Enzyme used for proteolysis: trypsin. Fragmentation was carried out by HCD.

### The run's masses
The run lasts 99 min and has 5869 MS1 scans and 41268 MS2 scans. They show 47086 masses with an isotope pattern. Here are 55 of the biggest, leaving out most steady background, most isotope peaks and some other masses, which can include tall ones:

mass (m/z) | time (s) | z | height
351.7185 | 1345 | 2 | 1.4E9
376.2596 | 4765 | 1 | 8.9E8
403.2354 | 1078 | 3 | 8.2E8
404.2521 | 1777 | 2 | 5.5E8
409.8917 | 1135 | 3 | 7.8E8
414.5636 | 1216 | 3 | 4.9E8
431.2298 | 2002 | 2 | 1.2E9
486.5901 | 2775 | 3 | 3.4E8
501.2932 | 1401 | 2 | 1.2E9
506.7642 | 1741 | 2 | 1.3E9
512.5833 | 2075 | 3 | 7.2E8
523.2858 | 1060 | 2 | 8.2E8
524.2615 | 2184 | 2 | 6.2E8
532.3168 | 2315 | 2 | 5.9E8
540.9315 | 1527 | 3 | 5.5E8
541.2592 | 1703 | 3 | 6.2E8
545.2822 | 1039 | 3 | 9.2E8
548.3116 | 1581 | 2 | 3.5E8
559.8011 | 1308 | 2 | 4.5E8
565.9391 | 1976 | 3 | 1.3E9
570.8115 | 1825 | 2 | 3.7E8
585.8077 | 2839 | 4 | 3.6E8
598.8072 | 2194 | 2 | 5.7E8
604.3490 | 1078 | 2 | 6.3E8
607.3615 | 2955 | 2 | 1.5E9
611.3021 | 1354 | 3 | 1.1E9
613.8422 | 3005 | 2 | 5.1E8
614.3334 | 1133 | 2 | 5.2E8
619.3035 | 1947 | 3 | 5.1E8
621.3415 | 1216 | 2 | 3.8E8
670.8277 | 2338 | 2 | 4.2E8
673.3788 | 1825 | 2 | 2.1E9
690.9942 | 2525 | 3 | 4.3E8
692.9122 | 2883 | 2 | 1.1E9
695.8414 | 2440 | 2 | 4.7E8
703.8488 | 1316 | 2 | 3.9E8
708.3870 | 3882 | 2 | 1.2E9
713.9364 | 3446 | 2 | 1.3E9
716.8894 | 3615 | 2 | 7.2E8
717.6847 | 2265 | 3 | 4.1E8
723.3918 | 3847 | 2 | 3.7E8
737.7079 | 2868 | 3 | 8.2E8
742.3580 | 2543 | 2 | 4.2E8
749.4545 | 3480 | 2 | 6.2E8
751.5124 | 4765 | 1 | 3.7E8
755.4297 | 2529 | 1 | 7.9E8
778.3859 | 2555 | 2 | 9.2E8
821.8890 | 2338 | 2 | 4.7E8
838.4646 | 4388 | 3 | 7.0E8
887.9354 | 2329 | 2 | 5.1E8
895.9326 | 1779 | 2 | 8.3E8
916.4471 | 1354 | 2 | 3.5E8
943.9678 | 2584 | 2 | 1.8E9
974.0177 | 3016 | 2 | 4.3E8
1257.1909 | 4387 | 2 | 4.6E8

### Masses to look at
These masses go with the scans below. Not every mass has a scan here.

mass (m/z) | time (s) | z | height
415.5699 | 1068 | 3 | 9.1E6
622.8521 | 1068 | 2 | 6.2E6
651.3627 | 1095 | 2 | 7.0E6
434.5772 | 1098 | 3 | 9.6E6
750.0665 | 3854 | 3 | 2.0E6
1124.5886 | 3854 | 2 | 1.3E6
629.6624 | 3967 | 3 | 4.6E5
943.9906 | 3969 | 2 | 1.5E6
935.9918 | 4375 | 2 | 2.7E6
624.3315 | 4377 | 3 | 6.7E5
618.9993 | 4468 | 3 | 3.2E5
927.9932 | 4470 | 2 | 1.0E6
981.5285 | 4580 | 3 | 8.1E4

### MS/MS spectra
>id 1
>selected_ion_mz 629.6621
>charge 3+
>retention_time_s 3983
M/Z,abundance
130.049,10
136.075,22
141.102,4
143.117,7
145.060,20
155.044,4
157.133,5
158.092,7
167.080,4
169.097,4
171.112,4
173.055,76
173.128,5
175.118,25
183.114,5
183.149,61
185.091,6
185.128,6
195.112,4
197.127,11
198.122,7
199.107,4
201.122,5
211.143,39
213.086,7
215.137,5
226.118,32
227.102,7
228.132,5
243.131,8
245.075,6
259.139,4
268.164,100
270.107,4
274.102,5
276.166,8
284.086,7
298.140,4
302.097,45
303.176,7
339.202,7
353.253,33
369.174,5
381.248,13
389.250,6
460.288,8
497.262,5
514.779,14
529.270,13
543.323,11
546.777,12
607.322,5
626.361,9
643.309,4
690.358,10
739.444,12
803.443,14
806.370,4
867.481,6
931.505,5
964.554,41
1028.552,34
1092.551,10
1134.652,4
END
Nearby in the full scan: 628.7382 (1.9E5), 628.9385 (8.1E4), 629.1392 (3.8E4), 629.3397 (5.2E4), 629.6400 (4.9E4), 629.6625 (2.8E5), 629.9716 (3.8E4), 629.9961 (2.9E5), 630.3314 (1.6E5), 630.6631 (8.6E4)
Plausible peptides:
1) GDELPLGIPQLM(ox)M(ox)ALTR (firm, 99%)
Labelled peaks: 175.118 [y(1)], 276.166 [y(2)], 389.250 [y(3)], 460.288 [y(4)], 607.322 [y(5)], 1092.551 [y(9)], 546.777 [y(9)^2], 173.055 [b(2)], 302.097 [b(3)], 158.092 [y(1)-17], 259.139 [y(2)-17], 543.323 [y(5)-64], 690.358 [y(6)-64], 803.443 [y(7)-64], 931.505 [y(8)-64], 1028.552 [y(9)-64], 514.779 [y(9)-64^2], 155.044 [b(2)-18], 284.086 [b(3)-18], 145.060 [a(2)], 274.102 [a(3)], 268.164 [int(PLG)], 339.202 [int(IPQ)], 381.248 [int(LPLG)]

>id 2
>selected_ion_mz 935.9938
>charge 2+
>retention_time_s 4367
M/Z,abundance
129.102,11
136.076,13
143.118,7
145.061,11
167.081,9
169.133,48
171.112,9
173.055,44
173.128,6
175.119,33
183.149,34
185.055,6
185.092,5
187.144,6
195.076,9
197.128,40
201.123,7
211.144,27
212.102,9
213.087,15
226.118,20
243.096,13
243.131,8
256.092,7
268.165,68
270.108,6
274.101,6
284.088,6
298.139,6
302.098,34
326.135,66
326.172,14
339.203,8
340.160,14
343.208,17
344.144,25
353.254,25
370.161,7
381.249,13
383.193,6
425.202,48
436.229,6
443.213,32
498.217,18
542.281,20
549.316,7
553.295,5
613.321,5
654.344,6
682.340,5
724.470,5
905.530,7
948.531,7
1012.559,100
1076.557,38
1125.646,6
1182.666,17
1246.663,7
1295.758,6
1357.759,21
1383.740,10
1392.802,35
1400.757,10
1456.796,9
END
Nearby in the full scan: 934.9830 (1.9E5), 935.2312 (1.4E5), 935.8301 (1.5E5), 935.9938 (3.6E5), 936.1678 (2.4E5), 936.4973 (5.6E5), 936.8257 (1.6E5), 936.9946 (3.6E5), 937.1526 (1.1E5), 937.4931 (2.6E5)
Against scan 1, this peptide measures about 15.99 Da lighter. Shared peaks include that scan's b(2), b(3) and y(1). Shifted by that mass: that scan's y(9) to 1076.557.
Plausible peptides:
1) GDELPLGIPQLM(ox)MALTR (tentative, 50%)
2) GDELPLGIPQLMM(ox)ALTR (speculative, 35%)
Too few site-determining ions to place the modification firmly.
Labelled peaks (top candidate): 175.119 [y(1)], 1076.557 [y(9)], 1246.663 [y(11)], 1456.796 [y(13)], 173.055 [b(2)], 302.098 [b(3)], 682.340 [b(7)], 1012.559 [y(9)-64], 1125.646 [y(10)-64], 1182.666 [y(11)-64], 1392.802 [y(13)-64], 284.088 [b(3)-18], 145.061 [a(2)], 274.101 [a(3)], 654.344 [a(7)]

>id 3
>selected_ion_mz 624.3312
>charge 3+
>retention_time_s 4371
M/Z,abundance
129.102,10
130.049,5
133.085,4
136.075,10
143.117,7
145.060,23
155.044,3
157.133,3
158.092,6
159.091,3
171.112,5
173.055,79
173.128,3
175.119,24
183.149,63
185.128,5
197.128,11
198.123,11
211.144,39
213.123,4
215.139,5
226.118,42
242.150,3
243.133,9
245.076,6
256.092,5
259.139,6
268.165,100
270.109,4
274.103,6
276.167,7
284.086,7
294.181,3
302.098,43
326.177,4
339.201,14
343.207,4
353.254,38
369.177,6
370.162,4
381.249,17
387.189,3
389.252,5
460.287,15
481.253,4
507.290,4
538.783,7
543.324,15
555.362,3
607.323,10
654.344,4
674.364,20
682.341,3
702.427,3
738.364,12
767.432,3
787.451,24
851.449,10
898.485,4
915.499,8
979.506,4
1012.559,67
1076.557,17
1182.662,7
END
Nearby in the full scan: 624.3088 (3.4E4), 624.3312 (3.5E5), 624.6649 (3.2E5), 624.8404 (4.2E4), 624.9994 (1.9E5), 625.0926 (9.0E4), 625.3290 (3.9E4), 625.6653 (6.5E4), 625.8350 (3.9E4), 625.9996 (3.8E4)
Relative to scan 1, the neutral mass is about 15.99 Da lighter. Recurring here: scan 1's b(2), b(3), y(1), y(2), y(3), y(4) and y(5). Shifted by that mass, divided by the ion's charge: scan 1's y(9) to 1076.557, y(9)^2 to 538.783.
Plausible peptides:
1) GDELPLGIPQLMM(ox)ALTR (good, 95%)
Labelled peaks: 175.119 [y(1)], 276.167 [y(2)], 389.252 [y(3)], 460.287 [y(4)], 607.323 [y(5)], 738.364 [y(6)], 851.449 [y(7)], 979.506 [y(8)], 1076.557 [y(9)], 538.783 [y(9)^2], 173.055 [b(2)], 302.098 [b(3)], 682.341 [b(7)], 158.092 [y(1)-17], 259.139 [y(2)-17], 543.324 [y(5)-64], 674.364 [y(6)-64], 787.451 [y(7)-64], 481.253 [y(8)-18^2], 1012.559 [y(9)-64], 1182.662 [y(11)-64], 155.044 [b(2)-18], 284.086 [b(3)-18], 145.060 [a(2)], 274.103 [a(3)], 654.344 [a(7)], 268.165 [int(PLG)], 339.201 [int(IPQ)], 381.249 [int(LPLG)]

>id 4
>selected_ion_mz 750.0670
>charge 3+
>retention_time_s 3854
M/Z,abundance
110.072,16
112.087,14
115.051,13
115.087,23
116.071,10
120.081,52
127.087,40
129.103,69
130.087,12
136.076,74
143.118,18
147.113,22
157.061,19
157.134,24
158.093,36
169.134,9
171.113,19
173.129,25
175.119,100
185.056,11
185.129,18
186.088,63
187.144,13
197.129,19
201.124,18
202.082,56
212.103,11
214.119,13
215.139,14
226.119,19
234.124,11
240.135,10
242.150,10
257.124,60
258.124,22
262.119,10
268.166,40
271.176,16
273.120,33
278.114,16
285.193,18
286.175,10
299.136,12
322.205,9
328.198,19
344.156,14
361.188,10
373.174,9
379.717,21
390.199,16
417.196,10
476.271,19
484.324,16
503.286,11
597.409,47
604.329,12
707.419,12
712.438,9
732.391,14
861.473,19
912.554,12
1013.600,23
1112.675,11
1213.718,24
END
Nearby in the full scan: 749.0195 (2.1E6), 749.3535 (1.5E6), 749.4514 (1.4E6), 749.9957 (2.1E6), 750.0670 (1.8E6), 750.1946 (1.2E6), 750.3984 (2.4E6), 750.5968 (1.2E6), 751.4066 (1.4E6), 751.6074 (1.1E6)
Plausible peptides:
1) SNAAVNFVKDDLIGSLTLNEK (good, 90%)
Labelled peaks: 147.113 [y(1)], 390.199 [y(3)], 503.286 [y(4)], 604.329 [y(5)], 861.473 [y(8)], 202.082 [b(2)], 273.120 [b(3)], 344.156 [b(4)], 129.103 [y(1)-18], 130.087 [y(1)-17], 373.174 [y(3)-17], 185.056 [b(2)-17], 120.081 [imm. F]

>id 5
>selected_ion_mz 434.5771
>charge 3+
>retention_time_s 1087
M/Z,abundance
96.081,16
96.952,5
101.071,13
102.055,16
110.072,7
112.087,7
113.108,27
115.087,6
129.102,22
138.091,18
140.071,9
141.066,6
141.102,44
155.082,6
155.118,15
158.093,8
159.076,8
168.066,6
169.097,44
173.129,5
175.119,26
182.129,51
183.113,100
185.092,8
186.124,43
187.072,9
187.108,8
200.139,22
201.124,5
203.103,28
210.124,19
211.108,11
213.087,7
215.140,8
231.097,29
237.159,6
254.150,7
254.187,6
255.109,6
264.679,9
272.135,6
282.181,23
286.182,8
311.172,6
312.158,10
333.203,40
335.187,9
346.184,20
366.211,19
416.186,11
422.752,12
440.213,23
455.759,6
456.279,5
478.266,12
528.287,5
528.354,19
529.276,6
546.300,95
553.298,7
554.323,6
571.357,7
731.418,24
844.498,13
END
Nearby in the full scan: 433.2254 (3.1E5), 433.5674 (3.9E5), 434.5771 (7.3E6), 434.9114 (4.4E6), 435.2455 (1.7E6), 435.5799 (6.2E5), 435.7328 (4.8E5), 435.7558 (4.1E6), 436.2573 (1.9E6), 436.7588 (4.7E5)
Plausible peptides:
1) QVTELK(cam)LSGNR (good, 90%)
Labelled peaks: 175.119 [y(1)], 346.184 [y(3)], 546.300 [y(5)], 731.418 [y(6)], 366.211 [y(6)^2], 844.498 [y(7)], 422.752 [y(7)^2], 158.093 [y(1)-17], 272.135 [y(2)-17], 416.186 [y(4)-17], 528.287 [y(5)-18], 529.276 [y(5)-17], 478.266 [y(8)-18^2], 210.124 [b(2)-18], 211.108 [b(2)-17], 311.172 [b(3)-18], 312.158 [b(3)-17], 440.213 [b(4)-18], 553.298 [b(5)-18], 101.071 [a(1)], 200.139 [a(2)], 102.055 [imm. E], 112.087 [imm. R-17]

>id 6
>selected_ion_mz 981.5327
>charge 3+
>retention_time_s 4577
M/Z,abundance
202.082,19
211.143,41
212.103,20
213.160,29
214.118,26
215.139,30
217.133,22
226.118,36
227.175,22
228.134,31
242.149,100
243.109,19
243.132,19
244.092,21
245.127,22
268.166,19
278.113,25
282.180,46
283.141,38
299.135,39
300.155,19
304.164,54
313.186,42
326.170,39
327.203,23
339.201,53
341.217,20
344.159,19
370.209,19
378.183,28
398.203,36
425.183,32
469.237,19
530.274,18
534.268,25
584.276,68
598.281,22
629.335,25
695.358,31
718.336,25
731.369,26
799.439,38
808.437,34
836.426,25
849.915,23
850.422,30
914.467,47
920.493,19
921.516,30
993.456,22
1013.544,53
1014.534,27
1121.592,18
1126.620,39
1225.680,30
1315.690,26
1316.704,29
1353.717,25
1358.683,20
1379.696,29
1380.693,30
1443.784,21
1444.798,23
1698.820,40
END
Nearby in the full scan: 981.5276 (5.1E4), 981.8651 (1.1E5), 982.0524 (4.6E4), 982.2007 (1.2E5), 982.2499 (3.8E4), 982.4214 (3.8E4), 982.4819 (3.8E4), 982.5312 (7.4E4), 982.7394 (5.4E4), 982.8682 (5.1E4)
Plausible peptides:
1) AMEIIHLLTDQNPIQVIVDAVVNSGPR (good, 90%)
Labelled peaks: 629.335 [y(6)], 799.439 [y(8)], 914.467 [y(9)], 1013.544 [y(10)], 1126.620 [y(11)], 1225.680 [y(12)], 695.358 [b(6)], 808.437 [b(7)], 921.516 [b(8)], 1379.696 [b(12)], 1380.693 [b(12) 13C]

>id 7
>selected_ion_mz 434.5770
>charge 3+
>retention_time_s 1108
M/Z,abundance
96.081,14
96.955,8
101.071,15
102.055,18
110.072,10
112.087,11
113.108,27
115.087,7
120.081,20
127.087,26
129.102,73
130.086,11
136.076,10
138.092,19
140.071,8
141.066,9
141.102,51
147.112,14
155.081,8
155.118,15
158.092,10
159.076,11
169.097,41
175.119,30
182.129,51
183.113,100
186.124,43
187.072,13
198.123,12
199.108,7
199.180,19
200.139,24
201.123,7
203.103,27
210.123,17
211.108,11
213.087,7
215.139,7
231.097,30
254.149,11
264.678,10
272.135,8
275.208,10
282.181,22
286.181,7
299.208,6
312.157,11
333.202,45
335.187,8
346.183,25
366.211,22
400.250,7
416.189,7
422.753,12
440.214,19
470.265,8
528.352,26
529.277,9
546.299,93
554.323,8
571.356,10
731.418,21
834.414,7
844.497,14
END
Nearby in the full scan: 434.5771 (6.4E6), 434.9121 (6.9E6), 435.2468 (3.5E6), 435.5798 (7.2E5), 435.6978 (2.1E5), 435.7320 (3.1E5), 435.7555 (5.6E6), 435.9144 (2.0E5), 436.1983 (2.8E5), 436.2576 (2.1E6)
Same precursor as scan 5 and at about the same time. Shared peaks include that scan's y(1), y(3), y(5), y(6), y(6)^2, y(7) and y(7)^2.
Plausible peptides:
1) QVTELK(cam)LSGNR (good, 90%)
Labelled peaks: 175.119 [y(1)], 346.183 [y(3)], 546.299 [y(5)], 731.418 [y(6)], 366.211 [y(6)^2], 844.497 [y(7)], 422.753 [y(7)^2], 158.092 [y(1)-17], 272.135 [y(2)-17], 416.189 [y(4)-17], 529.277 [y(5)-17], 210.123 [b(2)-18], 211.108 [b(2)-17], 312.157 [b(3)-17], 440.214 [b(4)-18], 470.265 [b(8)-17^2], 101.071 [a(1)], 200.139 [a(2)], 102.055 [imm. E], 112.087 [imm. R-17]

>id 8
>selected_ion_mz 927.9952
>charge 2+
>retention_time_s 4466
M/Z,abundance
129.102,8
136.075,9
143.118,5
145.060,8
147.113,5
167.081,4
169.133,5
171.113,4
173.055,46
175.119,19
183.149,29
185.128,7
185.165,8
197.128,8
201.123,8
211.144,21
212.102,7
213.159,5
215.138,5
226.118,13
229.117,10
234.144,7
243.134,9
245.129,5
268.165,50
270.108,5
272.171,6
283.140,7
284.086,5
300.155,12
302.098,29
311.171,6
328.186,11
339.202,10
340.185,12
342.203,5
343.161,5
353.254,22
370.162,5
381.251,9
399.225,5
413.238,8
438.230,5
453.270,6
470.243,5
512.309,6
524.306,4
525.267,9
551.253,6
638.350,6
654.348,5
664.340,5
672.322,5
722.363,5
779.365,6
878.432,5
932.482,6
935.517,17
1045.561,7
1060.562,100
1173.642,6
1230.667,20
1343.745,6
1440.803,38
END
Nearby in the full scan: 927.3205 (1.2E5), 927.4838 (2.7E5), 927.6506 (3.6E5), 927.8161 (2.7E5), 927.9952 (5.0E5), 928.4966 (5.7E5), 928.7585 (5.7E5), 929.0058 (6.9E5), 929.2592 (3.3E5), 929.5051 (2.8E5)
Relative to scan 3, this peptide measures about 16.00 Da lighter. The peaks in common include scan 3's b(2), b(3) and y(1). Shifted by that mass: scan 3's y(6) to 722.363, y(9) to 1060.562.
Plausible peptides:
1) GDELPLGIPQLMMALTR (firm, 99%)
Labelled peaks: 175.119 [y(1)], 722.363 [y(6)], 1060.562 [y(9)], 1173.642 [y(10)], 1230.667 [y(11)], 1343.745 [y(12)], 1440.803 [y(13)], 173.055 [b(2)], 302.098 [b(3)], 284.086 [b(3)-18], 145.060 [a(2)], 268.165 [int(PLG)], 339.202 [int(IPQ)], 340.185 [int(ELP)], 381.251 [int(LPLG)], 453.270 [int(ELPL)], 470.243 [int(PQLM)], 672.322 [int(PQLMMA)]

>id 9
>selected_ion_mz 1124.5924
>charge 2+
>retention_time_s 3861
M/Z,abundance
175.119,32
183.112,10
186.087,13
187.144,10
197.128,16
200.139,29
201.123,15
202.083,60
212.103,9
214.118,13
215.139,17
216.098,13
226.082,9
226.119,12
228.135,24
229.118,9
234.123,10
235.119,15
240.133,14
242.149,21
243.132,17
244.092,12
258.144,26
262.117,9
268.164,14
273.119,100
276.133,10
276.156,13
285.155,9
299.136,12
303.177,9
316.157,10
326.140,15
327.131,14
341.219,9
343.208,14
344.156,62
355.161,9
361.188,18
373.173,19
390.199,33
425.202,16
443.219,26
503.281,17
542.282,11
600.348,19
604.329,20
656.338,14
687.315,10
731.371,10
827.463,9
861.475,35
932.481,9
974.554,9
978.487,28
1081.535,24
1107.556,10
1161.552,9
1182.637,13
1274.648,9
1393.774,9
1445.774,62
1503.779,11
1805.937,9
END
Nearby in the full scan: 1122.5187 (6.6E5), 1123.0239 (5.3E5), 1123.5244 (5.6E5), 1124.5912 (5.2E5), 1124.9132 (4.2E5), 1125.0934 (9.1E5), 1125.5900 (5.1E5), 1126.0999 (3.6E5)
Same neutral mass as scan 4, in a different charge state and at about the same time. Recurring here: that scan's b(2), b(3), b(4), y(3), y(4), y(5) and y(8).
Plausible peptides:
1) SNAAVNFVKDDLIGSLTLNEK (firm, 99%)
Labelled peaks: 276.156 [y(2)], 390.199 [y(3)], 503.281 [y(4)], 604.329 [y(5)], 861.475 [y(8)], 974.554 [y(9)], 1445.774 [y(13)], 202.083 [b(2)], 273.119 [b(3)], 344.156 [b(4)], 443.219 [b(5)], 1161.552 [b(11)], 1274.648 [b(12)], 258.144 [y(2)-18], 373.173 [y(3)-17], 327.131 [b(4)-17], 687.315 [b(7)-17], 183.112 [int(SL-18)], 186.087 [int(NA)], 187.144 [int(LT-28)], 197.128 [int(LT-18)], 200.139 [int(LN-28)], 201.123 [int(SL)], 214.118 [int(VN)], 215.139 [int(LT)], 216.098 [int(NE-28)], 226.082 [int(NE-18)], 228.135 [int(LN)], 229.118 [int(DL)], 234.123 [int(NF-28)], 242.149 [int(AAV)], 244.092 [int(NE)], 262.117 [int(NF)], 285.155 [int(AVN)], 361.188 [int(VNF)]

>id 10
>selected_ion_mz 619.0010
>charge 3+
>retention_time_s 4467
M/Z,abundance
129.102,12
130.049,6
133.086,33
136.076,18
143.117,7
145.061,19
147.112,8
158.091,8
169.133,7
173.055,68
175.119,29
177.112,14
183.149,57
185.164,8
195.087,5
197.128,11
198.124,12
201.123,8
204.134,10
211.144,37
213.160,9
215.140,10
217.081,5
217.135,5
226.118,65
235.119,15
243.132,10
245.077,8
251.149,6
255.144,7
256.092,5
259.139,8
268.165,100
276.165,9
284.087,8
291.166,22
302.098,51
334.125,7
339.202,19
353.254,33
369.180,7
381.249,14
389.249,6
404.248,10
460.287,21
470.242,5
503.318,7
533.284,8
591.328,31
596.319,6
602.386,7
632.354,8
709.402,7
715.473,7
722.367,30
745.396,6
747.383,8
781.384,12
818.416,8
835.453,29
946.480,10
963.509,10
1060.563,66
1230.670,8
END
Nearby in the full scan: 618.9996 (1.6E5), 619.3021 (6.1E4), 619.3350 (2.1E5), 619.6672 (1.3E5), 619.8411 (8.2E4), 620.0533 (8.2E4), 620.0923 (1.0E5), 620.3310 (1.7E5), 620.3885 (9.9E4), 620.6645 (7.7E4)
Same neutral mass as scan 8, at another charge and at about the same time. Recurring here: scan 8's b(2), b(3), y(1), y(6), y(9) and y(11).
Plausible peptides:
1) GDELPLGIPQLMMALTR (firm, 99%)
Labelled peaks: 175.119 [y(1)], 276.165 [y(2)], 389.249 [y(3)], 460.287 [y(4)], 591.328 [y(5)], 722.367 [y(6)], 835.453 [y(7)], 963.509 [y(8)], 1060.563 [y(9)], 1230.670 [y(11)], 173.055 [b(2)], 302.098 [b(3)], 158.091 [y(1)-17], 259.139 [y(2)-17], 946.480 [y(8)-17], 284.087 [b(3)-18], 145.061 [a(2)], 268.165 [int(PLG)], 334.125 [int(MMA)], 339.202 [int(IPQ)], 381.249 [int(LPLG)], 470.242 [int(PQLM)]

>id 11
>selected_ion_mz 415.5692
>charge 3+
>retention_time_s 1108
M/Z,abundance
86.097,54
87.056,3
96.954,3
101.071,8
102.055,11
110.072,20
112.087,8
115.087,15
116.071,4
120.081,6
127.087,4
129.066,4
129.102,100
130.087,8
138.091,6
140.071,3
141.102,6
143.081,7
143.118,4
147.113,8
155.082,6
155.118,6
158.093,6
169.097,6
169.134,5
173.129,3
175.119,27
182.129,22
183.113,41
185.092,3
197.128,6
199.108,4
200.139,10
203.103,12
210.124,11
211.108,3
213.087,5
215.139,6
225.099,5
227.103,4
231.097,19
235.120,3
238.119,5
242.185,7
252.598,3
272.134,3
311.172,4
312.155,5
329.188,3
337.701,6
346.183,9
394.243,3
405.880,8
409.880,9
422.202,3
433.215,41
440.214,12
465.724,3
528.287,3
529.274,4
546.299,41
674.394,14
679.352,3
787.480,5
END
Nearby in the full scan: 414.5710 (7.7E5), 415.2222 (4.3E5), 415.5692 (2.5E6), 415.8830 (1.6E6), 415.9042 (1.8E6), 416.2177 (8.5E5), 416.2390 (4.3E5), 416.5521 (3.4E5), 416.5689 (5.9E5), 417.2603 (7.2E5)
Compared with scan 7, the neutral mass is about 57.02 Da lighter. Shared peaks include that scan's y(1), y(3) and y(5). Moved by the same mass, divided by the ion's charge: scan 7's y(6) to 674.394, y(6)^2 to 337.701, y(7) to 787.480, y(7)^2 to 394.243.
Plausible peptides:
1) QVTELKLSGNR (firm, 99%)
Labelled peaks: 175.119 [y(1)], 346.183 [y(3)], 433.215 [y(4)], 546.299 [y(5)], 674.394 [y(6)], 337.701 [y(6)^2], 787.480 [y(7)], 394.243 [y(7)^2], 158.093 [y(1)-17], 272.134 [y(2)-17], 528.287 [y(5)-18], 529.274 [y(5)-17], 210.124 [b(2)-18], 211.108 [b(2)-17], 311.172 [b(3)-18], 312.155 [b(3)-17], 440.214 [b(4)-18], 101.071 [a(1)], 200.139 [a(2)], 86.097 [imm. L/I], 87.056 [imm. N], 102.055 [imm. E], 112.087 [imm. R-17]

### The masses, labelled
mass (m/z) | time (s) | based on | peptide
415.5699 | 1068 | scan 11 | QVTELKLSGNR
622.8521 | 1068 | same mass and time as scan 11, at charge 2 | QVTELKLSGNR
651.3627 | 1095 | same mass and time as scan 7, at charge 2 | QVTELK(cam)LSGNR
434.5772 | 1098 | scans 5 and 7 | QVTELK(cam)LSGNR
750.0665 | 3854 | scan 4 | SNAAVNFVKDDLIGSLTLNEK
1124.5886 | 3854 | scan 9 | SNAAVNFVKDDLIGSLTLNEK
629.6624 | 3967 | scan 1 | GDELPLGIPQLM(ox)M(ox)ALTR
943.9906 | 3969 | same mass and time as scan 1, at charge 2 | GDELPLGIPQLM(ox)M(ox)ALTR
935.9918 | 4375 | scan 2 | GDELPLGIPQLM(ox)MALTR (site uncertain)
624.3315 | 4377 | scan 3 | GDELPLGIPQLMM(ox)ALTR
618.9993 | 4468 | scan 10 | GDELPLGIPQLMMALTR
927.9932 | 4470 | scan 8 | GDELPLGIPQLMMALTR
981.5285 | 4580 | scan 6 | AMEIIHLLTDQNPIQVIVDAVVNSGPR